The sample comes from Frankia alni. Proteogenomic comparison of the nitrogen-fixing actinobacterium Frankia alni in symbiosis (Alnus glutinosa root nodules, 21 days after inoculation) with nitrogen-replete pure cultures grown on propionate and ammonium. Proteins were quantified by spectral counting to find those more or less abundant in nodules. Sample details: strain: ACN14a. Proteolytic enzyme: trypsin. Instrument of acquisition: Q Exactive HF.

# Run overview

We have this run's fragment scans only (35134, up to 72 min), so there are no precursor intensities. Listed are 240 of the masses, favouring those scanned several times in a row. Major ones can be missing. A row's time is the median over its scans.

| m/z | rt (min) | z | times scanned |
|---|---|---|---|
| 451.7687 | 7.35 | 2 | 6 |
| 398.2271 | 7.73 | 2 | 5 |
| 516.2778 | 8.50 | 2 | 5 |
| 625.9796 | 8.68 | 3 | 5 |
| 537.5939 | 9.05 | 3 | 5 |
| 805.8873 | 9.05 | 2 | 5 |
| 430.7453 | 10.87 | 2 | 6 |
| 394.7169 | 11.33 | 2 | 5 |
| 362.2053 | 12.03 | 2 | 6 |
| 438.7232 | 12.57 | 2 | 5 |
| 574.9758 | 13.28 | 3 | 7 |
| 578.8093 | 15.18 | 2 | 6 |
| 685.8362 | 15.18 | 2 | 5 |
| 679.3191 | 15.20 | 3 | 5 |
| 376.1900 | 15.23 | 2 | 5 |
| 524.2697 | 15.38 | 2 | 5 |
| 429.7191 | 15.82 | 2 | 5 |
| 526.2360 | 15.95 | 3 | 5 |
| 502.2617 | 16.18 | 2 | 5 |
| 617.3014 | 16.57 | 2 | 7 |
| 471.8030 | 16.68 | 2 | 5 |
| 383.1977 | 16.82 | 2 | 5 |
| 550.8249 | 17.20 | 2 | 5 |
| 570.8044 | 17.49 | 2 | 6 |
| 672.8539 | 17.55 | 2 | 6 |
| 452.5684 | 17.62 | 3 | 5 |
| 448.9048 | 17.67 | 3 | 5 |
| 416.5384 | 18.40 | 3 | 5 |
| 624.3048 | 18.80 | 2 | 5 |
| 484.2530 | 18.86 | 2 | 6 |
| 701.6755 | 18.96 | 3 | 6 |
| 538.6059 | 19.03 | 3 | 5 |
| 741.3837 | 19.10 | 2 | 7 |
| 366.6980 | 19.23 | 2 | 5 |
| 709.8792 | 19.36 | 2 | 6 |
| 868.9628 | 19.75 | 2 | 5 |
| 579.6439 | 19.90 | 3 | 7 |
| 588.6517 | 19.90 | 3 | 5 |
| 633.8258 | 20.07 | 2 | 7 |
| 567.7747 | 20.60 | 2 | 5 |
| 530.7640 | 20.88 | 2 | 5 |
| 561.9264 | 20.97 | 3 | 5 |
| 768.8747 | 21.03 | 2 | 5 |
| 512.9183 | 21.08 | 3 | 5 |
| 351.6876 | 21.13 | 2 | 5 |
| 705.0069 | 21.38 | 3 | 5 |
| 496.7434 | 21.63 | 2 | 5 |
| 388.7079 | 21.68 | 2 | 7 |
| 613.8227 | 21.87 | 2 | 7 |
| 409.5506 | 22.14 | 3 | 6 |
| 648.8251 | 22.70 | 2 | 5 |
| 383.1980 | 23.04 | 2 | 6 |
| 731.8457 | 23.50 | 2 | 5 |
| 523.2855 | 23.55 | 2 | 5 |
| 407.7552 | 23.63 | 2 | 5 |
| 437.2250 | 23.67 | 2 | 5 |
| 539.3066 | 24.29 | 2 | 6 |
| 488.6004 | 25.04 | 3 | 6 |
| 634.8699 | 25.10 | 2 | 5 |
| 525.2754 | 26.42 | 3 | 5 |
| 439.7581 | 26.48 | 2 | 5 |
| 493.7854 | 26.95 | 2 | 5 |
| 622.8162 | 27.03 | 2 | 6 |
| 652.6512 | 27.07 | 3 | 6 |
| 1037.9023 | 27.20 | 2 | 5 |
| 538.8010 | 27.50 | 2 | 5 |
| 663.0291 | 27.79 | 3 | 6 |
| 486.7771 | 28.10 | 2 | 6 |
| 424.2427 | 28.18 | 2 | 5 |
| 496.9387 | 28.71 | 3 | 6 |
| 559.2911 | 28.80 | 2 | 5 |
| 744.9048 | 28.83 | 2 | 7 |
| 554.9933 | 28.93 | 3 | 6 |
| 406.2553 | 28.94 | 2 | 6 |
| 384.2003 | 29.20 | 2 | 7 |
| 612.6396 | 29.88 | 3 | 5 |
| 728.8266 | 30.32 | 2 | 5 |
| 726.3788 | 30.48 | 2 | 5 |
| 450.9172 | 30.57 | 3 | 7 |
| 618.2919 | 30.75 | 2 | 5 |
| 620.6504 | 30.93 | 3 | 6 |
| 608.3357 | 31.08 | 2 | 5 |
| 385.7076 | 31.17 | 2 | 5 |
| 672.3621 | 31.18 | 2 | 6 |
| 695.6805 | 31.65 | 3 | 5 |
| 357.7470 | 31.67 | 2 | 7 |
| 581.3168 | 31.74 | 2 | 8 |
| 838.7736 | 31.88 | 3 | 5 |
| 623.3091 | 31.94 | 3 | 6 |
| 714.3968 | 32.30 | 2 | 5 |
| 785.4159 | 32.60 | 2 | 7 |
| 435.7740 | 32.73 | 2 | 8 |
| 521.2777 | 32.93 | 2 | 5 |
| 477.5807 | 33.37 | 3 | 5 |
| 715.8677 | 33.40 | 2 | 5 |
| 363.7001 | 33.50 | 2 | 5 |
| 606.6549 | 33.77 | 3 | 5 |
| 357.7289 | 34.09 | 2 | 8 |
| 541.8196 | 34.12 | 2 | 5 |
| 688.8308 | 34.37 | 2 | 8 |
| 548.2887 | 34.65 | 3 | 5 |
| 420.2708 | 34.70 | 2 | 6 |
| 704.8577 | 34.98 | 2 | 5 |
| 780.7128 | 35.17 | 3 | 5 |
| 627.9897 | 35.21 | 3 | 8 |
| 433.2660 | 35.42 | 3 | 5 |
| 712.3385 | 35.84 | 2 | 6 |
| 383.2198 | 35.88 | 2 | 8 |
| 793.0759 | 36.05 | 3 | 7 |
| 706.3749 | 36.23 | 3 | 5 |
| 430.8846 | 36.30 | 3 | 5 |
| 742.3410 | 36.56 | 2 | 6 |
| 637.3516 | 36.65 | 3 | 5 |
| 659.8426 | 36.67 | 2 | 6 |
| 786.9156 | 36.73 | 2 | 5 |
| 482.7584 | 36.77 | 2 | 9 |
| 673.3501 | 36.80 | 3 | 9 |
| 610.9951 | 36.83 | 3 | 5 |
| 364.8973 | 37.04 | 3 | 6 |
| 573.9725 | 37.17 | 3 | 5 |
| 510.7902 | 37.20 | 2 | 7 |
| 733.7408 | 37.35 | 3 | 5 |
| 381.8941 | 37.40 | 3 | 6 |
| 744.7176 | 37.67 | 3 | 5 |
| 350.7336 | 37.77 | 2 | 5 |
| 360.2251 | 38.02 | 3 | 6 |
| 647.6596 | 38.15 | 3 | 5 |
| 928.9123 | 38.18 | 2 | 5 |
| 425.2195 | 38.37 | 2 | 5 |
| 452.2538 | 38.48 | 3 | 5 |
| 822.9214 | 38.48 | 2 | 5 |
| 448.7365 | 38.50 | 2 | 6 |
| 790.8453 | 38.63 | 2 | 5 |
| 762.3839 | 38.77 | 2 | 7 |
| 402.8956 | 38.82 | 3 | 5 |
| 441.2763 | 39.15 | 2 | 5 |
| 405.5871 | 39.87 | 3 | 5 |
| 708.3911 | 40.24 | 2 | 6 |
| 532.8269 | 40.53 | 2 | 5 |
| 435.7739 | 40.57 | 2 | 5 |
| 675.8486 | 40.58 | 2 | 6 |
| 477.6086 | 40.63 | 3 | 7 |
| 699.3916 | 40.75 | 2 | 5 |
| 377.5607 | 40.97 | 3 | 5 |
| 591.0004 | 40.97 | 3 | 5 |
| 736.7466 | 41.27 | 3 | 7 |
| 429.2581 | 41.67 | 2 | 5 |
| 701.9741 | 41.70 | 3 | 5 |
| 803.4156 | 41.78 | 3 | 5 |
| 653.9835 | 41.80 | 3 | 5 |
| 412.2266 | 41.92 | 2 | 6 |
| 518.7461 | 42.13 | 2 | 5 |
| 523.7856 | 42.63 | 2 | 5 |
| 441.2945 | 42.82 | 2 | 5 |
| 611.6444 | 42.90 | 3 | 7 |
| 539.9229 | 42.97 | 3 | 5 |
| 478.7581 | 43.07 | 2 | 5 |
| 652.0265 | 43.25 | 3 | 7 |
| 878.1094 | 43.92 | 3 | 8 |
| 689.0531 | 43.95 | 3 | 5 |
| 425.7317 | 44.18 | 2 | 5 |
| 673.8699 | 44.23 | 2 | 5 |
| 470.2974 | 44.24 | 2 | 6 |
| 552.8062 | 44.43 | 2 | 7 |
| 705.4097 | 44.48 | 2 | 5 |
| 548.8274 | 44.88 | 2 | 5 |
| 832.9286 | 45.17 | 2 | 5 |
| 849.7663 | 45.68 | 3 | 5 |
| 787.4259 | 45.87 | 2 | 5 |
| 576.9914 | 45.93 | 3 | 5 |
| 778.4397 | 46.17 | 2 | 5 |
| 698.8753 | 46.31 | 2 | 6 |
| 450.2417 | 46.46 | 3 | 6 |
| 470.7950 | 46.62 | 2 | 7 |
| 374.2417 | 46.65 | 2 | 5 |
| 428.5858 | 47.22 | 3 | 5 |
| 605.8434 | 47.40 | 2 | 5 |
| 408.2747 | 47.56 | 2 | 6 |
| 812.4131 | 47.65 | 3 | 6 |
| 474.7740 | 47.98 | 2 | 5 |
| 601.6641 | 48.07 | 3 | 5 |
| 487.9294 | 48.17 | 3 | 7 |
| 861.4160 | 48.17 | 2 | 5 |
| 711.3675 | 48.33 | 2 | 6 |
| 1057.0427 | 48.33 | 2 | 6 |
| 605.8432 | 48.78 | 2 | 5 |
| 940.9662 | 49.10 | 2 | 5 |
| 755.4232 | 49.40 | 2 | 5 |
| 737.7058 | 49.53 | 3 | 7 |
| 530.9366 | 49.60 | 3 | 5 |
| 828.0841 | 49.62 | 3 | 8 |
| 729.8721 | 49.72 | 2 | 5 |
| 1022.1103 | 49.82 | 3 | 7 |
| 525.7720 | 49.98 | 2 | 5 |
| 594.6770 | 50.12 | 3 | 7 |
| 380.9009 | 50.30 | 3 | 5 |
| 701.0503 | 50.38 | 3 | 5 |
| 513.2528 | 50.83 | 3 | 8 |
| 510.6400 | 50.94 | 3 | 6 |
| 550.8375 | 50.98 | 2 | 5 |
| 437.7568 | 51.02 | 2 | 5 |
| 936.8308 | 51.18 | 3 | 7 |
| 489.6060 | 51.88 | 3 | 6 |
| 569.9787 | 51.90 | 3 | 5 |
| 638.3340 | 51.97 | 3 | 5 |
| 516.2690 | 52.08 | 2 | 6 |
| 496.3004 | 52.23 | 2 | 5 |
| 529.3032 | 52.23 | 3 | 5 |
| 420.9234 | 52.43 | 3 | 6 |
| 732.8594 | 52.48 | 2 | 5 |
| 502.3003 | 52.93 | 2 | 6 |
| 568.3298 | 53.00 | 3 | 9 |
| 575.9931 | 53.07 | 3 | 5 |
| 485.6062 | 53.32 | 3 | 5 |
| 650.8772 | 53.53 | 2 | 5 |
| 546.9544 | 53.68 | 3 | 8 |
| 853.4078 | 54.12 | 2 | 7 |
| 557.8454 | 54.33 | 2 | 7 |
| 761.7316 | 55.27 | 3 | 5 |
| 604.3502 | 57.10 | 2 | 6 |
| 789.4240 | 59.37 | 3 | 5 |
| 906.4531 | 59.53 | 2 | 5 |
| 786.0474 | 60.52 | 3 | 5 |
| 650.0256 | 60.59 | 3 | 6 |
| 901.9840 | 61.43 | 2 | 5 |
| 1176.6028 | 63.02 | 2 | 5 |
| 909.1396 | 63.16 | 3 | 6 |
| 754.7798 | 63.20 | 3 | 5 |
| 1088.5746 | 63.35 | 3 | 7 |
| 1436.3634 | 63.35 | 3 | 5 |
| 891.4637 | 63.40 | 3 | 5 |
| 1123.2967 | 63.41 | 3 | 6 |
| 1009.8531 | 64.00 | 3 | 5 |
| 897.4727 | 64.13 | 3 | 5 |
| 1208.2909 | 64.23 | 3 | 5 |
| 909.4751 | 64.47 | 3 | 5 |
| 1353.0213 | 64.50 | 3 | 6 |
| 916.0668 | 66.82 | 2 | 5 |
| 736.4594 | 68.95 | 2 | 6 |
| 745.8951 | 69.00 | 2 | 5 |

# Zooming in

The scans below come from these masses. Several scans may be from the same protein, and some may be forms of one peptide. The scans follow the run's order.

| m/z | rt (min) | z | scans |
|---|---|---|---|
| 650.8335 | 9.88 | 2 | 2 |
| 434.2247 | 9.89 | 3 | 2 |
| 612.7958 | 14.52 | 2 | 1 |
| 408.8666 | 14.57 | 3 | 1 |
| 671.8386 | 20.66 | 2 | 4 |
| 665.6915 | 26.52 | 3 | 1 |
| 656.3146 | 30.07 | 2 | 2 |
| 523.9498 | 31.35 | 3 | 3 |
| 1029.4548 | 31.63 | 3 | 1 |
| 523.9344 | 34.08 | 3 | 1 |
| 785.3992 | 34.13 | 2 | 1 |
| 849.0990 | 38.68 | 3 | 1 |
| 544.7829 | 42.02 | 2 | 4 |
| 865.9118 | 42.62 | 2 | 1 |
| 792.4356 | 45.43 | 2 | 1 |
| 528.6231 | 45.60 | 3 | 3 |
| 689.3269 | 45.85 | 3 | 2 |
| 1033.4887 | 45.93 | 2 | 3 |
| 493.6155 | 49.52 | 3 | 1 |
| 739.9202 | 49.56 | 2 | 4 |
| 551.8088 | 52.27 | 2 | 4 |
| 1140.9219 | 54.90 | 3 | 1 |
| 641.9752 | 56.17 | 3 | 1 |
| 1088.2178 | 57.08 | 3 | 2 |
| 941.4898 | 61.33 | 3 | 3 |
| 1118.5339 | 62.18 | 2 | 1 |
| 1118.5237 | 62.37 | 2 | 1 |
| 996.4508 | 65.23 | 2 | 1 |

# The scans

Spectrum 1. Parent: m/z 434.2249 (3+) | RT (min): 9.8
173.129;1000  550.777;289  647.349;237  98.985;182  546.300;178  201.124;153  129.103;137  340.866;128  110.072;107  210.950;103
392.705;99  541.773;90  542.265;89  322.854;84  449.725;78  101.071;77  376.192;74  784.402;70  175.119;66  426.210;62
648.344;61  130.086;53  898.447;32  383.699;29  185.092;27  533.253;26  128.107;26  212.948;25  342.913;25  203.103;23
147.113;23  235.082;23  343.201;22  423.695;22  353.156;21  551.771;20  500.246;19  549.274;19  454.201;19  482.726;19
Annotated peaks: 175.119 = y1 +R | 376.192 = y3 +SN | 546.300 = y5 +GI | 647.349 = y6 +T | 784.402 = y7 +H | 392.705 = y7^2 | 898.447 = y8 +N | 449.725 = y8^2 | 500.246 = y9^2 +T | 550.777 = y10^2 +T | 201.124 = b2 +TV | 383.699 = y7-18^2 | 541.773 = y10-18^2 | 542.265 = y10-17^2 | 173.129 = a2 | 185.092 = internal TT-18 | 203.103 = internal TT | 353.156 = internal TNH | 454.201 = internal TTNH | 110.072 = imm. H
Sequences that fit:
1) TVTTNHTGISNR: 99%
Source protein: Oxidoreductase,beta-subunit (FRAAL1050, Q0RRV0)

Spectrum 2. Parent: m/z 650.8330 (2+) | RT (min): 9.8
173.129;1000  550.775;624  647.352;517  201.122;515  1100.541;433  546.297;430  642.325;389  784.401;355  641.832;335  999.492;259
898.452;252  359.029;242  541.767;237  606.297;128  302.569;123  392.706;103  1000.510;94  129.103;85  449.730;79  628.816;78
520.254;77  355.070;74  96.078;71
Same neutral mass as scan 1, at another charge and at about the same time. Shared peaks include that scan's b2, y5, y6, y7, y7^2, y8, y8^2 and y10^2.
Annotated peaks: 546.297 = y5 | 647.352 = y6 +T | 784.401 = y7 +H | 392.706 = y7^2 | 898.452 = y8 +N | 449.730 = y8^2 | 999.492 = y9 +T | 1100.541 = y10 +T | 550.775 = y10^2 | 201.122 = b2 +TV | 541.767 = y10-18^2 | 173.129 = a2 | 641.832 = prec-18^2 | 642.325 = prec-17^2
Sequences that fit:
1) TVTTNHTGISNR: 99%
Source protein: Oxidoreductase,beta-subunit (FRAAL1050, Q0RRV0)

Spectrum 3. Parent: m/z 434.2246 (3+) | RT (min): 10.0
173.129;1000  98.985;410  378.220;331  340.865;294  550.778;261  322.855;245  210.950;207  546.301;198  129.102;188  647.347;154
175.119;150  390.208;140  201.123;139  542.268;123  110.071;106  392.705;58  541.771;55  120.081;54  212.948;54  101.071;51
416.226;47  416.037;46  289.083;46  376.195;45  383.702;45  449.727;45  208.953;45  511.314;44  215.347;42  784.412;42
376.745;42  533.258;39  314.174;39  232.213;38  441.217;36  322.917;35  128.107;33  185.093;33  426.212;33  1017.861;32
The same neutral mass as scan 2, in a different charge state and at about the same time. Recurring here: scan 2's b2, y5, y6, y7, y7^2, y8^2 and y10^2.
Annotated peaks: 175.119 = y1 +R | 376.195 = y3 +SN | 546.301 = y5 +GI | 647.347 = y6 +T | 784.412 = y7 +H | 392.705 = y7^2 | 449.727 = y8^2 +N | 550.778 = y10^2 +TT | 201.123 = b2 +TV | 383.702 = y7-18^2 | 441.217 = y8-17^2 | 541.771 = y10-18^2 | 542.268 = y10-17^2 | 173.129 = a2 | 110.071 = imm. H
Sequences that fit:
1) TVTTNHTGISNR: 99%
Source protein: Oxidoreductase,beta-subunit (FRAAL1050, Q0RRV0)

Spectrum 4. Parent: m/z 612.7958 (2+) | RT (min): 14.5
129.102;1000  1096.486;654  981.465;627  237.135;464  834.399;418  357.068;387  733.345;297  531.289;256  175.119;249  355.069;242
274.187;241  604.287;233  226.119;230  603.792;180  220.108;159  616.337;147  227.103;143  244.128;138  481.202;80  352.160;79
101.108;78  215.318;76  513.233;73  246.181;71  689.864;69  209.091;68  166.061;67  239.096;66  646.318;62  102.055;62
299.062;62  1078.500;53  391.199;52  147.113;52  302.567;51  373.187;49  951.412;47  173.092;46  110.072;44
Annotated peaks: 175.119 = y1 +R | 274.187 = y2 +V | 531.289 = y4 +QE | 646.318 = y5 +D | 733.345 = y6 +S | 834.399 = y7 +T | 981.465 = y8 +F | 1096.486 = y9 +D | 244.128 = b2 +KD | 391.199 = b3 +F | 951.412 = b8 | 1078.500 = y9-18 | 226.119 = b2-18 | 227.103 = b2-17 | 373.187 = b3-18 | 101.108 = a1 | 603.792 = prec-18^2 | 604.287 = prec-17^2 | 102.055 = imm. E
Sequences that fit:
1) KDFTSDQEVR: 99%
Source protein: Oxidoreductase,beta-subunit (FRAAL1050, Q0RRV0)

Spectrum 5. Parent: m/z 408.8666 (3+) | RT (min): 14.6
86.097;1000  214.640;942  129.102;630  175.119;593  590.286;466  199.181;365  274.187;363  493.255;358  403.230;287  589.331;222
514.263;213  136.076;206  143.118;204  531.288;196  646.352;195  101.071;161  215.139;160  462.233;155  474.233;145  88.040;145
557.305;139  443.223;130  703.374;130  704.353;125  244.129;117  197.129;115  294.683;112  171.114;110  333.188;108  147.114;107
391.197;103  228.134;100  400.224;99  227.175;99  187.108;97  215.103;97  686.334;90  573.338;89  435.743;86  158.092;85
The same neutral mass as scan 4, in a different charge state and at about the same time. Shared peaks include scan 4's b2, b3, y1, y2 and y4.
Annotated peaks: 175.119 = y1 +R | 274.187 = y2 +V | 403.230 = y3 +E | 531.288 = y4 +Q | 244.129 = b2 +KD | 391.197 = b3 +F | 158.092 = y1-17 | 514.263 = y4-17 | 474.233 = b4-18 | 88.040 = imm. D | 101.071 = imm. Q
Sequences that fit:
1) KDFTSDQEVR: 99%
Source protein: Oxidoreductase,beta-subunit (FRAAL1050, Q0RRV0)

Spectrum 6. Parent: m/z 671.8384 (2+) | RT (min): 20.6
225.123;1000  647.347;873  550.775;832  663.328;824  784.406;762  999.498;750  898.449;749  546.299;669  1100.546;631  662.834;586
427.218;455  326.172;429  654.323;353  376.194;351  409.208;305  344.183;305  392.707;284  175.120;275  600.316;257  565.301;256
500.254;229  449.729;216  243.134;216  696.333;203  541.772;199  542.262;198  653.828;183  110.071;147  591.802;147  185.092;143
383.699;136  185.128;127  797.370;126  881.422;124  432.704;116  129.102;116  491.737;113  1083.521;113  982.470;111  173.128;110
Compared with scan 1, the neutral mass is about 42.01 Da heavier. Recurring here: scan 1's y5, y6, y7, y7^2, y8, y8^2, y9^2 and y10^2. Shifted by that mass: scan 1's b2 to 243.134.
Annotated peaks: 175.120 = y1 +R | 376.194 = y3 +SN | 546.299 = y5 +GI | 647.347 = y6 +T | 784.406 = y7 +H | 392.707 = y7^2 | 898.449 = y8 +N | 449.729 = y8^2 | 999.498 = y9 +T | 500.254 = y9^2 | 1100.546 = y10 +T | 550.775 = y10^2 | 600.316 = y11^2 +V | 243.134 = b2 +[Acetyl]-TV | 344.183 = b3 +T | 696.333 = b6 +TNH | 383.699 = y7-18^2 | 881.422 = y8-17 | 982.470 = y9-17 | 491.737 = y9-17^2 | 1083.521 = y10-17 | 541.772 = y10-18^2 | 542.262 = y10-17^2 | 591.802 = y11-17^2 | 225.123 = b2-18 | 326.172 = b3-18 | 427.218 = b4-18 | 662.834 = prec-18^2 | 663.328 = prec-17^2 | 110.071 = imm. H
Sequences that fit:
1) [Acetyl]-TVTTNHTGISNR: 99%
Source protein: Oxidoreductase,beta-subunit (FRAAL1050, Q0RRV0)

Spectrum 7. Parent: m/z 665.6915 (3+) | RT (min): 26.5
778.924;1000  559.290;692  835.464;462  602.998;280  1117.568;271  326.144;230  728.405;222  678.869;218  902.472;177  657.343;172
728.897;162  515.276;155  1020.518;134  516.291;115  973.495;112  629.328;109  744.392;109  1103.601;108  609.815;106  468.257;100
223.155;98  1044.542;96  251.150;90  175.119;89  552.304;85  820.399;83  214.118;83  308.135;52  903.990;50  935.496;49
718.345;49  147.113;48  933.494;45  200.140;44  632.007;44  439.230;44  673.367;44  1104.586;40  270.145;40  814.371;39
Annotated peaks: 175.119 = y1 +R | 515.276 = y10^2 | 629.328 = y12^2 +VE | 678.869 = y13^2 +V | 728.405 = y14^2 +V | 778.924 = y15^2 +T | 835.464 = y16^2 +I | 903.990 = y17^2 +H | 602.998 = y17^3 | 632.007 = y18^3 +S | 326.144 = b3 +TSH | 439.230 = b4 +I | 308.135 = b3-18 | 902.472 = b18-17^2 | 223.155 = internal HI-28 | 251.150 = internal HI
Sequences that fit:
1) TSHITVVVESREPVSAAGR: 90%
Source protein: Large ribosomal subunit protein uL22 (rplV, Q0RRR6)

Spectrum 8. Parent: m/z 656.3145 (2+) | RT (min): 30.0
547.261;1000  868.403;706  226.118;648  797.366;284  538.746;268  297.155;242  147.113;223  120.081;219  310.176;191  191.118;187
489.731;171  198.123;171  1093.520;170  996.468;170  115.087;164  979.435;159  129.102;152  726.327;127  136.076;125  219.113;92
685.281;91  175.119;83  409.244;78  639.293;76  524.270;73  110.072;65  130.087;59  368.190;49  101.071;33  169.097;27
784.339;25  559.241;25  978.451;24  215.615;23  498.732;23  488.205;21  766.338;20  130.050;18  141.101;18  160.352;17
Annotated peaks: 147.113 = y1 +K | 310.176 = y2 +Y | 409.244 = y3 +V | 524.270 = y4 +D | 639.293 = y5 +D | 726.327 = y6 +S | 797.366 = y7 +A | 868.403 = y8 +A | 996.468 = y9 +Q | 498.732 = y9^2 | 1093.520 = y10 +P | 547.261 = y10^2 | 219.113 = b2 +FA | 129.102 = y1-18 | 130.087 = y1-17 | 978.451 = y9-18 | 979.435 = y9-17 | 489.731 = y9-18^2 | 538.746 = y10-17^2 | 191.118 = a2 | 141.101 = internal AP-28 | 169.097 = internal AP | 198.123 = internal PQ-28 | 226.118 = internal PQ | 297.155 = internal APQ | 368.190 = internal APQA | 101.071 = imm. Q | 120.081 = imm. F | 136.076 = imm. Y
Sequences that fit:
1) FAPQAASDDVYK: 99%
Source protein: Large ribosomal subunit protein uL22 (rplV, Q0RRR6)

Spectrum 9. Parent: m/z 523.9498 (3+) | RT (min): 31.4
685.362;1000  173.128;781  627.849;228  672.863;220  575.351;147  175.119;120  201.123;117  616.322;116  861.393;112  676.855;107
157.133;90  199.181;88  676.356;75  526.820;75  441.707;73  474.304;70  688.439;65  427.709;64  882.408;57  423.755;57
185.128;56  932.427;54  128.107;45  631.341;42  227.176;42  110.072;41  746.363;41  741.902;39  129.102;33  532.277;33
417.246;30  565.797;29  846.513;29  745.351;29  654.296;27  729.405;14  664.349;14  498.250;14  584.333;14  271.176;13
Annotated peaks: 175.119 = y1 +R | 474.304 = y4 +SVL | 575.351 = y5 +T | 688.439 = y6 +L | 526.820 = y9^2 +RAH | 584.333 = y10^2 +D | 627.849 = y11^2 +S | 685.362 = y12^2 +D | 741.902 = y13^2 +I | 201.123 = b2 +SI | 745.351 = b7 | 882.408 = b8 +H | 441.707 = b8^2 | 498.250 = b9^2 +L | 271.176 = y2-17 | 676.356 = y12-18^2 | 676.855 = y12-17^2 | 173.128 = a2 | 110.072 = imm. H
Sequences that fit:
1) SIDSDRAHLTSVLR: 99%
Source protein: Oxidoreductase,beta-subunit (FRAAL1050, Q0RRV0)

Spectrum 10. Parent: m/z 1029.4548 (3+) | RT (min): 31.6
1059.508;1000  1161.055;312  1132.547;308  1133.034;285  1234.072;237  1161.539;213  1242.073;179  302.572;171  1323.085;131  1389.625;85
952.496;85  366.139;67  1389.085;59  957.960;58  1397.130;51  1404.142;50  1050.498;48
Annotated peaks: no assignments
Sequences that fit: no reliable match

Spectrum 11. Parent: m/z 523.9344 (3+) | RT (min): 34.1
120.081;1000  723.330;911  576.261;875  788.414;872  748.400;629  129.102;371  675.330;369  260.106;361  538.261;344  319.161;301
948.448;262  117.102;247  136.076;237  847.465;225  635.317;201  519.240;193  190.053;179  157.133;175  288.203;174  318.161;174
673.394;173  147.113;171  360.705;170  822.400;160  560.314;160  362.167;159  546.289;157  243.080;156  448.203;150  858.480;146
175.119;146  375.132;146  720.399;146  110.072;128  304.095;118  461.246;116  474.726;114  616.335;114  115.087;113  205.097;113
Annotated peaks: 147.113 = y1 +K | 319.161 = y3 +GD | 448.203 = y4 +E | 519.240 = y5 +A | 576.261 = y6 +G | 723.330 = y7 +F | 362.167 = y7^2 | 822.400 = y8 +V | 538.261 = b5 | 635.317 = b6 +P | 318.161 = b6^2 | 748.400 = b7 +L | 847.465 = b8 +V | 129.102 = y1-18 | 720.399 = a7 | 205.097 = internal FG | 110.072 = imm. H | 120.081 = imm. F
Sequences that fit:
1) LTHGEPLVFGAEGDK: 99%
Source protein: Oxidoreductase,beta-subunit (FRAAL1050, Q0RRV0)

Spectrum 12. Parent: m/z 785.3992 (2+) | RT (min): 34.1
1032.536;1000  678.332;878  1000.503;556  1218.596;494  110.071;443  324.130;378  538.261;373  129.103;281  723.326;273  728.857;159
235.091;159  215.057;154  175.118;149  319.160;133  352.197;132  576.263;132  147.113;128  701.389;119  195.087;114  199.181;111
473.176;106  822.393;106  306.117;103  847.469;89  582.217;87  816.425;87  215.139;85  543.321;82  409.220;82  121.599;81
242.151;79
Same neutral mass as scan 11, in a different charge state and at about the same time. The peaks in common include that scan's b5, b8, y1, y3, y6, y7 and y8.
Annotated peaks: 147.113 = y1 +K | 319.160 = y3 +GD | 576.263 = y6 +GAE | 723.326 = y7 +F | 822.393 = y8 +V | 1032.536 = y10 +PL | 1218.596 = y12 +GE | 678.332 = y13^2 +H | 728.857 = y14^2 +T | 215.139 = b2 +LT | 352.197 = b3 +H | 409.220 = b4 +G | 538.261 = b5 +E | 847.469 = b8 +PLV | 129.103 = y1-18 | 195.087 = internal HG | 306.117 = internal HGE-18 | 324.130 = internal HGE | 110.071 = imm. H
Sequences that fit:
1) LTHGEPLVFGAEGDK: 99%
Source protein: Oxidoreductase,beta-subunit (FRAAL1050, Q0RRV0)

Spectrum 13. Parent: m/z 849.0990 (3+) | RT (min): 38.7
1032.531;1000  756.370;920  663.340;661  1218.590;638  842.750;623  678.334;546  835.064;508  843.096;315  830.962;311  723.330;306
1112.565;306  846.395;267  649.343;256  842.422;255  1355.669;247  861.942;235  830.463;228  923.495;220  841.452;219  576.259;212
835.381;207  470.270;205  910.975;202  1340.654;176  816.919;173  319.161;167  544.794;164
Annotated peaks: 319.161 = y3 +GDK | 576.259 = y6 +GAE | 723.330 = y7 +F | 1032.531 = y10 +PLV | 1218.590 = y12 +GE | 1355.669 = y13 +H | 678.334 = y13^2 | 846.395 = b8 | 663.340 = b12^2 | 756.370 = b14^2 +GE | 910.975 = b17^2 +PLV | 842.422 = prec-18^3 | 842.750 = prec-17^3
Sequences that fit:
1) SSRDDATLKLTHGEPLVFGAEGDK with an M+2 precursor: 90%
Source protein: Oxidoreductase,beta-subunit (FRAAL1050, Q0RRV0)

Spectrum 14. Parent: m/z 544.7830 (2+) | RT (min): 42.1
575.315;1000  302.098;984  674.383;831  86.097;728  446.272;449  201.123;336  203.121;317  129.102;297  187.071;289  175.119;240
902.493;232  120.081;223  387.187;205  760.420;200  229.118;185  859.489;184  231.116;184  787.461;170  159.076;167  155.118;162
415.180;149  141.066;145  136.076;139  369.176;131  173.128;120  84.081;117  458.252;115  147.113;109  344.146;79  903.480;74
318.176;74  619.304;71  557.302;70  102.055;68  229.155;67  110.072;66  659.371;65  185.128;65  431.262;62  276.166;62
Annotated peaks: 175.119 = y1 +R | 276.166 = y2 +T | 446.272 = y4 +GL | 575.315 = y5 +E | 674.383 = y6 +V | 787.461 = y7 +L | 902.493 = y8 +D | 187.071 = b2 +AD | 302.098 = b3 +D | 415.180 = b4 +L | 557.302 = y5-18 | 159.076 = a2 | 387.187 = a4 | 201.123 = internal DL-28 | 229.118 = internal DL | 344.146 = internal DDL | 86.097 = imm. L/I | 102.055 = imm. E
Sequences that fit:
1) ADDLVEGLTR: 99%
Source protein: Large ribosomal subunit protein uL22 (rplV, Q0RRR6)

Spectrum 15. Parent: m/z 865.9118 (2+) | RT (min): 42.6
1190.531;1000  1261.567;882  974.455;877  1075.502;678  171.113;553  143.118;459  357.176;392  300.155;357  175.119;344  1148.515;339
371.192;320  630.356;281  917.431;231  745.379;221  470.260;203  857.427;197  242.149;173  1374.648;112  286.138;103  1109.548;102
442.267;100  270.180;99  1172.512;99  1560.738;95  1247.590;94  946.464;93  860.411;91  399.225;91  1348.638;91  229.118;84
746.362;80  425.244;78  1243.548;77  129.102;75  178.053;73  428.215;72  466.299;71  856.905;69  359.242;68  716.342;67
Annotated peaks: 175.119 = y1 +R | 359.242 = y3 +AI | 630.356 = y6 +AAE | 745.379 = y7 +D | 860.411 = y8 +D | 917.431 = y9 +G | 974.455 = y10 +G | 1075.502 = y11 +T | 1190.531 = y12 +D | 1261.567 = y13 +A | 1374.648 = y14 +L | 1560.738 = y16 +AD | 171.113 = b2 +AV | 242.149 = b3 +A | 357.176 = b4 +D | 470.260 = b5 +L | 1172.512 = b13 | 1243.548 = b14 +A | 143.118 = a2 | 442.267 = a5 | 856.905 = prec-18^2 | 229.118 = internal DL | 286.138 = internal VAD | 300.155 = internal ADL | 371.192 = internal ADLA | 399.225 = internal VADL
Sequences that fit:
1) AVADLADTGGDDAAEAIR: 99%
Source protein: Arginine biosynthesis bifunctional protein ArgJ (argJ, Q0RFA7)

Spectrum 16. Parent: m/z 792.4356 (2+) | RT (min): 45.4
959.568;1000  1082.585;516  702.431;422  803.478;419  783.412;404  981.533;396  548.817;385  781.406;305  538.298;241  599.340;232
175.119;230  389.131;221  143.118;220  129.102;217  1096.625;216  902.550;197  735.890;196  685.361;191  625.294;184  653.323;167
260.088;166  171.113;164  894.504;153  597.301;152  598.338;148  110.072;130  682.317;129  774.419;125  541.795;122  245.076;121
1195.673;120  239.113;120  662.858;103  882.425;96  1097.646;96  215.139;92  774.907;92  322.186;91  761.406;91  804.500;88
Annotated peaks: 175.119 = y1 +R | 322.186 = y2 +F | 702.431 = y6 | 803.478 = y7 +T | 902.550 = y8 +V | 959.568 = y9 +G | 1096.625 = y10 +H | 548.817 = y10^2 | 599.340 = y11^2 +T | 685.361 = y13^2 +GD | 735.890 = y14^2 +T | 215.139 = b2 +LT | 625.294 = b6 | 682.317 = b7 +G | 882.425 = b9 +VT | 597.301 = a6 | 143.118 = internal IG-28 | 171.113 = internal IG | 239.113 = internal TH | 110.072 = imm. H
Sequences that fit:
1) LTGDTHGVTPIGIFR: 90%
Source protein: Oxidoreductase,beta-subunit (FRAAL1050, Q0RRV0)
Likely also present: SGDELTSLKDYVTR (2+), giving 260.088 = b3 | 389.131 = b4 | 538.298 = y4 | 653.323 = y5 | 894.504 = y7 | 981.533 = y8 | 1082.585 = y9 | 1195.673 = y10

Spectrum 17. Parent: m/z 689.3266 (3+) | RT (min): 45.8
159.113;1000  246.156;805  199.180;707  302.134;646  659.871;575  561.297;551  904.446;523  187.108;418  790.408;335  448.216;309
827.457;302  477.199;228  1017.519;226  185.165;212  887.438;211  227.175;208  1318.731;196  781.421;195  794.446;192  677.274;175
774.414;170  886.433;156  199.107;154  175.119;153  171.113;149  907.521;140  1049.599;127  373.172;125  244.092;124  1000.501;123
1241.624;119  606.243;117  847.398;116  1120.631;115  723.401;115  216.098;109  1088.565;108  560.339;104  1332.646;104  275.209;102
Annotated peaks: 175.119 = y1 +R | 246.156 = y2 +A | 448.216 = y4 +SD | 561.297 = y5 +I | 790.408 = y7 +TQ | 904.446 = y8 +N | 1017.519 = y9 +L | 1088.565 = y10 +A | 1332.646 = y12 +DE | 847.398 = y15^2 +PTY | 187.108 = b2 +SV | 302.134 = b3 +D | 373.172 = b4 +A | 216.098 = y4-17^2 | 886.433 = y8-18 | 887.438 = y8-17 | 1000.501 = y9-17 | 159.113 = a2 | 171.113 = internal PT-28 | 199.107 = internal PT | 477.199 = internal PTYD | 606.243 = internal PTYDE | 677.274 = internal PTYDEA
Sequences that fit:
1) SVDAPTYDEALNTQISDAR: 99%
Source protein: Oxidoreductase,beta-subunit (FRAAL1050, Q0RRV0)

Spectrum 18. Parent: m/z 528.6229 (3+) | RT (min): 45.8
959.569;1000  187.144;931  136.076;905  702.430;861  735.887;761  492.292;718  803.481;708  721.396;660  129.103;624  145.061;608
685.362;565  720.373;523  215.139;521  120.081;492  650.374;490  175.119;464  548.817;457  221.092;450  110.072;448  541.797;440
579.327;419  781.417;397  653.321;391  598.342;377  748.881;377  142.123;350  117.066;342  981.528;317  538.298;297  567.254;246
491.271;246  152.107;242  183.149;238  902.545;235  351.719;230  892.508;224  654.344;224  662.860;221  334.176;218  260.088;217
Same neutral mass as scan 16, at another charge and at about the same time. Shared peaks include that scan's y1, y6, y7, y8, y9, y10^2, y13^2 and y14^2.
Annotated peaks: 175.119 = y1 +R | 492.292 = y4 +GIF | 702.430 = y6 +PI | 351.719 = y6^2 | 803.481 = y7 +T | 902.545 = y8 +V | 959.569 = y9 +G | 548.817 = y10^2 +H | 685.362 = y13^2 +GDT | 735.887 = y14^2 +T | 215.139 = b2 +LT | 187.144 = a2 | 110.072 = imm. H | 120.081 = imm. F
Sequences that fit:
1) LTGDTHGVTPIGIFR: 99%
Source protein: Oxidoreductase,beta-subunit (FRAAL1050, Q0RRV0)
Likely also present: SGDELTSLKDYVTR (3+), giving 145.061 = b2 | 260.088 = b3 | 538.298 = y4 | 653.321 = y5 | 781.417 = y6

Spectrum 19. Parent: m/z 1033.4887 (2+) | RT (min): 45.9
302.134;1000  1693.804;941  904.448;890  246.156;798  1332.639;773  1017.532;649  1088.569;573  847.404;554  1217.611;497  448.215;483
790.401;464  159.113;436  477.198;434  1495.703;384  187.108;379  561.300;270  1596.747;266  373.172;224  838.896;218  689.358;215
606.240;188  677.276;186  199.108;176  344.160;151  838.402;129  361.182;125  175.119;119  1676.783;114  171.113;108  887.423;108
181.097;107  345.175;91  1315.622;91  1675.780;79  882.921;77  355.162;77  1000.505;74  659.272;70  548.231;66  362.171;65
The same neutral mass as scan 17, in a different charge state and at about the same time. The peaks in common include scan 17's y4, y5, y7, y8, y9, y10, y12 and y15^2.
Annotated peaks: 175.119 = y1 +R | 246.156 = y2 +A | 361.182 = y3 +D | 448.215 = y4 +S | 561.300 = y5 +I | 689.358 = y6 +Q | 790.401 = y7 +T | 904.448 = y8 +N | 1017.532 = y9 +L | 1088.569 = y10 +A | 1217.611 = y11 +E | 1332.639 = y12 +D | 1495.703 = y13 +Y | 1596.747 = y14 +T | 1693.804 = y15 +P | 847.404 = y15^2 | 882.921 = y16^2 +A | 187.108 = b2 +SV | 302.134 = b3 +D | 373.172 = b4 +A | 344.160 = y3-17 | 887.423 = y8-17 | 1000.505 = y9-17 | 1315.622 = y12-17 | 1675.780 = y15-18 | 1676.783 = y15-17 | 838.402 = y15-18^2 | 838.896 = y15-17^2 | 355.162 = b4-18 | 159.113 = a2 | 345.175 = a4 | 171.113 = internal PT-28 | 181.097 = internal PT-18 | 199.108 = internal PT | 362.171 = internal PTY | 477.198 = internal PTYD | 606.240 = internal PTYDE | 677.276 = internal PTYDEA
Sequences that fit:
1) SVDAPTYDEALNTQISDAR: 99%
Source protein: Oxidoreductase,beta-subunit (FRAAL1050, Q0RRV0)

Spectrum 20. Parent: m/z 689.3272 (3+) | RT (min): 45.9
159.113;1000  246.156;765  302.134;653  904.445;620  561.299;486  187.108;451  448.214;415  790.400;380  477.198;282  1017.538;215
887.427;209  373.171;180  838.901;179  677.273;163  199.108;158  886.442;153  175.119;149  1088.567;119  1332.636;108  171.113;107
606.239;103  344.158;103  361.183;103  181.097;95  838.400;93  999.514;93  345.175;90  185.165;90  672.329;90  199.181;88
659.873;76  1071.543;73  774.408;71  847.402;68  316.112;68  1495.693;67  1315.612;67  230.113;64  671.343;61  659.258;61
The same precursor as scan 17 and at about the same time. The peaks in common include scan 17's y4, y5, y7, y8, y9, y10, y12 and y15^2.
Annotated peaks: 175.119 = y1 +R | 246.156 = y2 +A | 361.183 = y3 +D | 181.097 = y3^2 | 448.214 = y4 +S | 561.299 = y5 +I | 790.400 = y7 +TQ | 904.445 = y8 +N | 1017.538 = y9 +L | 1088.567 = y10 +A | 1332.636 = y12 +DE | 1495.693 = y13 +Y | 847.402 = y15^2 +PT | 187.108 = b2 +SV | 302.134 = b3 +D | 373.171 = b4 +A | 344.158 = y3-17 | 671.343 = y6-18 | 672.329 = y6-17 | 886.442 = y8-18 | 887.427 = y8-17 | 999.514 = y9-18 | 1071.543 = y10-17 | 1315.612 = y12-17 | 838.400 = y15-18^2 | 159.113 = a2 | 345.175 = a4 | 171.113 = internal PT-28 | 199.108 = internal PT | 230.113 = internal TQ | 316.112 = internal DEA | 477.198 = internal PTYD | 606.239 = internal PTYDE | 677.273 = internal PTYDEA | 838.901 = y15-18^2 13C
Sequences that fit:
1) SVDAPTYDEALNTQISDAR: 99%
Source protein: Oxidoreductase,beta-subunit (FRAAL1050, Q0RRV0)

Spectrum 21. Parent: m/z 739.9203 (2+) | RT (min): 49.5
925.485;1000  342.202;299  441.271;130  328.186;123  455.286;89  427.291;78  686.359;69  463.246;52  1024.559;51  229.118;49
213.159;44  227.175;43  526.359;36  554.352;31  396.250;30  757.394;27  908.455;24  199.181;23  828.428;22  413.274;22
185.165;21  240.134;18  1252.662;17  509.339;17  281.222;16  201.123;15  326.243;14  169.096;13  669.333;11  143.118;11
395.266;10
Annotated peaks: 686.359 = y6 | 757.394 = y7 +A | 828.428 = y8 +A | 925.485 = y9 +P | 463.246 = y9^2 | 1024.559 = y10 +V | 1252.662 = y12 +DL | 227.175 = b2 +LL | 342.202 = b3 +D | 455.286 = b4 +L | 554.352 = b5 +V | 669.333 = y6-17 | 908.455 = y9-17 | 199.181 = a2 | 427.291 = a4 | 526.359 = a5 | 169.096 = internal PA | 185.165 = internal LV-28 | 201.123 = internal LD-28 | 213.159 = internal LV | 229.118 = internal LD | 240.134 = internal PAA | 328.186 = internal DLV | 441.271 = internal LDLV
Sequences that fit:
1) LLDLVPAAPAQQSR: 99%
Source protein: Oxidoreductase,beta-subunit (FRAAL1050, Q0RRV0)

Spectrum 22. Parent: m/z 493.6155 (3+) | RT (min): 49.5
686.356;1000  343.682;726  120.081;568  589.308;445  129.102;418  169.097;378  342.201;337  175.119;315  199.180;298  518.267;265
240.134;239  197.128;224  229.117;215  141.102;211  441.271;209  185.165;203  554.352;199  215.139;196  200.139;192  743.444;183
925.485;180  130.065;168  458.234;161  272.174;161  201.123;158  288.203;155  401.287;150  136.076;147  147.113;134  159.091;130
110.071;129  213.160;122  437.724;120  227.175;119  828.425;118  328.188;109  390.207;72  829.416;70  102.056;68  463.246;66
The same neutral mass as scan 21, at another charge and at about the same time. Shared peaks include scan 21's b2, b3, b5, y6, y8, y9 and y9^2.
Annotated peaks: 175.119 = y1 +R | 390.207 = y3 +QS | 518.267 = y4 +Q | 589.308 = y5 +A | 686.356 = y6 +P | 343.682 = y6^2 | 828.425 = y8 +AA | 925.485 = y9 +P | 463.246 = y9^2 | 227.175 = b2 +LL | 342.201 = b3 +D | 554.352 = b5 +LV | 199.180 = a2 | 141.102 = internal PA-28 | 169.097 = internal PA | 185.165 = internal LV-28 | 197.128 = internal VP | 201.123 = internal LD-28 | 213.160 = internal LV | 229.117 = internal LD | 240.134 = internal PAA | 328.188 = internal DLV | 441.271 = internal LDLV
Sequences that fit:
1) LLDLVPAAPAQQSR: 99%
Source protein: Oxidoreductase,beta-subunit (FRAAL1050, Q0RRV0)

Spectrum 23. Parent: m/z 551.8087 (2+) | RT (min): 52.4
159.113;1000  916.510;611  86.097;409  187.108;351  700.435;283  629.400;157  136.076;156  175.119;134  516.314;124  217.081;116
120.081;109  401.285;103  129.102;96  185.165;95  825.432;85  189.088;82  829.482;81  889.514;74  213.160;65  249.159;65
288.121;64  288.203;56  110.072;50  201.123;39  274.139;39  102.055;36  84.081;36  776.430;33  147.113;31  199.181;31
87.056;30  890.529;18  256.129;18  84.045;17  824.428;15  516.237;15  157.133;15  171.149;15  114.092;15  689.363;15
Annotated peaks: 175.119 = y1 +R | 288.203 = y2 +L | 401.285 = y3 +I | 516.314 = y4 +D | 629.400 = y5 +L | 700.435 = y6 +A | 829.482 = y7 +E | 916.510 = y8 +S | 187.108 = b2 +SV | 274.139 = b3 +S | 256.129 = b3-18 | 159.113 = a2 | 189.088 = internal SE-28 | 217.081 = internal SE | 288.121 = internal SEA | 84.045 = imm. E-18 | 86.097 = imm. L/I | 102.055 = imm. E
Sequences that fit:
1) SVSEALDILR: 99%
Source protein: Large ribosomal subunit protein uL22 (rplV, Q0RRR6)

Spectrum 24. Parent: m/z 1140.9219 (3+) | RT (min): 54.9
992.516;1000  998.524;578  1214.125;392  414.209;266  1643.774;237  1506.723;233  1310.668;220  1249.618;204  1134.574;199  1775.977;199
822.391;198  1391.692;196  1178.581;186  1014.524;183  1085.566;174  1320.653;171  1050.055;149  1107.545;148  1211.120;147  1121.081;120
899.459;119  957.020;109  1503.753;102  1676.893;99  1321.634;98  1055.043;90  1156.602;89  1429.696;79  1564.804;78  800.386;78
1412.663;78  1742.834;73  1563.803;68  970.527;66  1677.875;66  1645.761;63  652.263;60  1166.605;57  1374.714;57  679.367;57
Annotated peaks: 992.516 = y9 | 1107.545 = y10 +D | 1178.581 = y11 +A | 1249.618 = y12 +A | 1320.653 = y13 +A | 1391.692 = y14 +A | 1506.723 = y15 +D | 1643.774 = y16 +H | 822.391 = y16^2 | 1742.834 = y17 +V | 1055.043 = y21^2 | 1211.120 = y25^2 | 1374.714 = y28^2 +EVV | 414.209 = b4 | 800.386 = b8 | 899.459 = b9 +V | 998.524 = b10 +V | 1166.605 = b12 +PA | 1310.668 = b14 +GS | 1563.803 = b17 +PGV | 1676.893 = b18 +L | 1775.977 = b19 +V | 957.020 = b20^2 +H | 1014.524 = b21^2 +D | 1050.055 = b22^2 +A | 1085.566 = b23^2 +A | 1121.081 = b24^2 +A | 1156.602 = b25^2 +A | 1214.125 = b26^2 +D | 970.527 = a10 | 1134.574 = prec-17^3 | 1564.804 = b17 13C
Sequences that fit:
1) RAADGSLEVVPAGSPGVLVHDAAAADPSQSFALSR with an M+2 precursor: 99%
Source protein: Oxidoreductase,beta-subunit (FRAAL1050, Q0RRV0)

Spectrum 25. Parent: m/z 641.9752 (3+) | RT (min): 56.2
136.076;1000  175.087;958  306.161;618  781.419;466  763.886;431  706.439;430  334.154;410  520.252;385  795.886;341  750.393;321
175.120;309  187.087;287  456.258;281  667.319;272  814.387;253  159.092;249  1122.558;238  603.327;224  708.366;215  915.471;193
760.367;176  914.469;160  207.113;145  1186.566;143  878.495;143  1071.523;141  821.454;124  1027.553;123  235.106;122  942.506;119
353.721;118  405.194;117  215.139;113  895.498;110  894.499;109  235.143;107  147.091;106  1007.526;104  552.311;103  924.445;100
Annotated peaks: no assignments
Sequences that fit: none found

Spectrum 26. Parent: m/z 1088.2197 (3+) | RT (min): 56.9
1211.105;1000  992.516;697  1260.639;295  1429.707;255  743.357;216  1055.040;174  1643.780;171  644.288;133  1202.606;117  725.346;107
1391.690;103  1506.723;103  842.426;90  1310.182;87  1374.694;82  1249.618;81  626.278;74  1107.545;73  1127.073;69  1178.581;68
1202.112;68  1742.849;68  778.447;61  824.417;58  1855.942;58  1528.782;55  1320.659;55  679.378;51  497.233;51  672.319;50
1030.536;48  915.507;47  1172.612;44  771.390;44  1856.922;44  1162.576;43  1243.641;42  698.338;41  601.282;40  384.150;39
Annotated peaks: 992.516 = y9 | 1107.545 = y10 +D | 1178.581 = y11 +A | 1249.618 = y12 +A | 1320.659 = y13 +A | 1391.690 = y14 +A | 1506.723 = y15 +D | 1643.780 = y16 +H | 1742.849 = y17 +V | 1855.942 = y18 +L | 1055.040 = y21^2 +PGV | 1127.073 = y23^2 +GS | 1162.576 = y24^2 +A | 1211.105 = y25^2 +P | 1260.639 = y26^2 +V | 1310.182 = y27^2 +V | 1374.694 = y28^2 +E | 644.288 = b7 | 743.357 = b8 +V | 842.426 = b9 +V | 1202.112 = y25-18^2 | 1202.606 = y25-17^2 | 384.150 = b5-18 | 497.233 = b6-18 | 626.278 = b7-18 | 725.346 = b8-18 | 824.417 = b9-18
Sequences that fit:
1) AADGSLEVVPAGSPGVLVHDAAAADPSQSFALSR: 99%
Source protein: Oxidoreductase,beta-subunit (FRAAL1050, Q0RRV0)

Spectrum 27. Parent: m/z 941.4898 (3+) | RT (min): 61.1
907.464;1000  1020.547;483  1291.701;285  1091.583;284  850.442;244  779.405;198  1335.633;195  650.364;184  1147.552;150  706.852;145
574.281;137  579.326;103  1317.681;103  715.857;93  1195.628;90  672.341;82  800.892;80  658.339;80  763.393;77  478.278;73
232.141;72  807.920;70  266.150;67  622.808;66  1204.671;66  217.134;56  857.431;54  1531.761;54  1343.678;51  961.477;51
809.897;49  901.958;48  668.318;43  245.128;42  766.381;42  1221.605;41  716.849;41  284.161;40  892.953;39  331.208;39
Annotated peaks: 232.141 = y2 +GR | 331.208 = y3 +V | 478.278 = y4 +F | 579.326 = y5 +T | 650.364 = y6 +A | 779.405 = y7 +E | 850.442 = y8 +A | 907.464 = y9 +G | 1020.547 = y10 +L | 1091.583 = y11 +A | 1204.671 = y12 +L | 1291.701 = y13 +S | 1195.628 = y23^2 | 1317.681 = y25^2 +PF | 961.477 = b9 | 1335.633 = b12 +PYN | 668.318 = b12^2 | 716.849 = b13^2 +P | 1531.761 = b14 +V | 766.381 = b14^2 | 809.897 = b15^2 +S | 901.958 = b17^2 +LA | 672.341 = b7-18 | 800.892 = b15-18^2 | 857.431 = b16-18^2 | 892.953 = b17-18^2 | 217.134 = internal PF-28 | 245.128 = internal PF | 266.150 = internal PVS-18 | 284.161 = internal PVS
Sequences that fit:
1) STPFGSLDRPYNPVSLALGAEATFVGR: 99%
Source protein: Oxidoreductase,beta-subunit (FRAAL1050, Q0RRV0)

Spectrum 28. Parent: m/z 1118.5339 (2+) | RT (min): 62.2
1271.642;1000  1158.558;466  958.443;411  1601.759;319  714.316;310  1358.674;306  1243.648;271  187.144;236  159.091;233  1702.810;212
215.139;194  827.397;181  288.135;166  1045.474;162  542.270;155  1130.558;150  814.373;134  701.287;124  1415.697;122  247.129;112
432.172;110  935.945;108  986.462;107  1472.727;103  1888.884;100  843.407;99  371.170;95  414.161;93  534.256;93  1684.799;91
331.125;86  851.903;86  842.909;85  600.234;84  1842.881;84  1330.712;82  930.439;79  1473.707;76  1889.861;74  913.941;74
Annotated peaks: 247.129 = y2 +ID | 534.256 = y4 +WT | 542.270 = b5 | 714.316 = b7 +GD | 827.397 = b8 +L | 958.443 = b9 +M | 1045.474 = b10 +S | 1158.558 = b11 +L | 1271.642 = b12 +I | 1358.674 = b13 +S | 1415.697 = b14 +G | 1472.727 = b15 +G | 1601.759 = b16 +E | 1702.810 = b17 +T | 851.903 = b17^2 | 1888.884 = b18 +W | 1684.799 = b17-18 | 842.909 = b17-18^2 | 935.945 = b18-18^2 | 986.462 = b19-18^2 | 1130.558 = a11 | 1243.648 = a12 | 187.144 = internal TI-28 | 215.139 = internal TI | 288.135 = internal TW | 331.125 = internal SGGE | 159.091 = imm. W | 843.407 = b17-18^2 13C
Sequences that fit:
1) ARQGEGDLMSLISGGETWTID: 99%
Source protein: Oxidoreductase,beta-subunit (FRAAL1050, Q0RRV0)

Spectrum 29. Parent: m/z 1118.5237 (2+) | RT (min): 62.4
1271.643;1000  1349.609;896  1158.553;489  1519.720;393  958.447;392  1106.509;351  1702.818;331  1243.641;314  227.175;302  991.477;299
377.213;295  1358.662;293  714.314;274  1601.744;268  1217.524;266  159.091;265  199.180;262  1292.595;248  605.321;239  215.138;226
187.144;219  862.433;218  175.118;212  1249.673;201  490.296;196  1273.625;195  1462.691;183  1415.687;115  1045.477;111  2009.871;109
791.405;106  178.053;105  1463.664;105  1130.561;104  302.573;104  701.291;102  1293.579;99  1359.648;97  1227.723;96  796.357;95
The same precursor as scan 28 and at about the same time. Recurring here: that scan's b9, b10, b11, b12, b13, b14, b16 and b17.
Annotated peaks: 714.314 = b7 | 958.447 = b9 +LM | 1045.477 = b10 +S | 1158.553 = b11 +L | 1271.643 = b12 +I | 1358.662 = b13 +S | 1415.687 = b14 +G | 1601.744 = b16 +GE | 1702.818 = b17 +T | 1130.561 = a11 | 1243.641 = a12 | 159.091 = imm. W
Sequences that fit:
1) ARQGEGDLMSLISGGETWTID: 90%
Source protein: Oxidoreductase,beta-subunit (FRAAL1050, Q0RRV0)

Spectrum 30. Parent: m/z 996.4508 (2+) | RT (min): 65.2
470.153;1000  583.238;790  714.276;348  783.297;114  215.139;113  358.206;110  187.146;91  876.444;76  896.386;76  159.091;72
Relative to scan 28, this peptide measures about 244.17 Da lighter. Moved by the same mass: scan 28's b7 to 470.153 (b5 here), b8 to 583.238 (b6 here), b9 to 714.276 (b7 here).
Annotated peaks: 470.153 = b5 | 583.238 = b6 +L | 714.276 = b7 +M | 783.297 = b8-18 | 896.386 = b9-18 | 187.146 = internal TI-28 | 215.139 = internal TI | 159.091 = imm. W
Sequences that fit:
1) [Gln->pyro-Glu]-QGEGDLMSLISGGETWTID: 60%
Source protein: Oxidoreductase,beta-subunit (FRAAL1050, Q0RRV0), if the peptide is right

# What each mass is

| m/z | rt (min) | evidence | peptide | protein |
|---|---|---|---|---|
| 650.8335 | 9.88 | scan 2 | TVTTNHTGISNR | Oxidoreductase,beta-subunit (Q0RRV0) |
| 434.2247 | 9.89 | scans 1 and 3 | TVTTNHTGISNR | Oxidoreductase,beta-subunit (Q0RRV0) |
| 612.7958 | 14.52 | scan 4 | KDFTSDQEVR | Oxidoreductase,beta-subunit (Q0RRV0) |
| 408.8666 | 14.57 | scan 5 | KDFTSDQEVR | Oxidoreductase,beta-subunit (Q0RRV0) |
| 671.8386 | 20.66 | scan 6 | [Acetyl]-TVTTNHTGISNR | Oxidoreductase,beta-subunit (Q0RRV0) |
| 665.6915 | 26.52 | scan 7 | TSHITVVVESREPVSAAGR | rplV |
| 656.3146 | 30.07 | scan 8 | FAPQAASDDVYK | rplV |
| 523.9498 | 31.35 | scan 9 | SIDSDRAHLTSVLR | Oxidoreductase,beta-subunit (Q0RRV0) |
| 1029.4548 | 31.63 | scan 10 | no label | - |
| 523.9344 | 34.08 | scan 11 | LTHGEPLVFGAEGDK | Oxidoreductase,beta-subunit (Q0RRV0) |
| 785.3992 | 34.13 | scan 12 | LTHGEPLVFGAEGDK | Oxidoreductase,beta-subunit (Q0RRV0) |
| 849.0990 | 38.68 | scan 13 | SSRDDATLKLTHGEPLVFGAEGDK with an M+2 precursor | Oxidoreductase,beta-subunit (Q0RRV0) |
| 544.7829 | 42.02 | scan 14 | ADDLVEGLTR | rplV |
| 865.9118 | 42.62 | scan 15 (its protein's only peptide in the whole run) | AVADLADTGGDDAAEAIR | argJ (rests on one peptide) |
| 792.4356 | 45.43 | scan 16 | LTGDTHGVTPIGIFR | Oxidoreductase,beta-subunit (Q0RRV0) |
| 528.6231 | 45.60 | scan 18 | LTGDTHGVTPIGIFR | Oxidoreductase,beta-subunit (Q0RRV0) |
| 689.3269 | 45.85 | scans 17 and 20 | SVDAPTYDEALNTQISDAR | Oxidoreductase,beta-subunit (Q0RRV0) |
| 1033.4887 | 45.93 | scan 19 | SVDAPTYDEALNTQISDAR | Oxidoreductase,beta-subunit (Q0RRV0) |
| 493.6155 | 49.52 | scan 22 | LLDLVPAAPAQQSR | Oxidoreductase,beta-subunit (Q0RRV0) |
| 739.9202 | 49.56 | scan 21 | LLDLVPAAPAQQSR | Oxidoreductase,beta-subunit (Q0RRV0) |
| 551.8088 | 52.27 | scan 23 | SVSEALDILR | rplV |
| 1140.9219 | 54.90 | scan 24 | RAADGSLEVVPAGSPGVLVHDAAAADPSQSFALSR with an M+2 precursor | Oxidoreductase,beta-subunit (Q0RRV0) |
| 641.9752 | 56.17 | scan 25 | no label | - |
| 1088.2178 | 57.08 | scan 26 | AADGSLEVVPAGSPGVLVHDAAAADPSQSFALSR | Oxidoreductase,beta-subunit (Q0RRV0) |
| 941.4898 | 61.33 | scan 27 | STPFGSLDRPYNPVSLALGAEATFVGR | Oxidoreductase,beta-subunit (Q0RRV0) |
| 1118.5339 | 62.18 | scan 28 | ARQGEGDLMSLISGGETWTID | Oxidoreductase,beta-subunit (Q0RRV0) |
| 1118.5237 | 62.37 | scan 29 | ARQGEGDLMSLISGGETWTID | Oxidoreductase,beta-subunit (Q0RRV0) |
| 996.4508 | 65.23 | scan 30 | [Gln->pyro-Glu]-QGEGDLMSLISGGETWTID (uncertain) | Oxidoreductase,beta-subunit (Q0RRV0), if the peptide is right |

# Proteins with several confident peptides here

- Scans 1, 2, 3, 4, 5, 6, 9, 11, 12, 13, 16, 17, 18, 19, 20, 21, 22, 24, 26, 27, 28 and 29: 12 peptides of Oxidoreductase,beta-subunit (FRAAL1050, Q0RRV0). These scans cover residues 2-37, 165-205, 237-260 and 264-353 of its 353 residues. Scan 30 may belong here too.
- Scans 7, 8, 14 and 23: 4 peptides of Large ribosomal subunit protein uL22 (rplV, Q0RRR6). These scans cover residues 2-11, 42-63 and 114-132 of its 141 residues.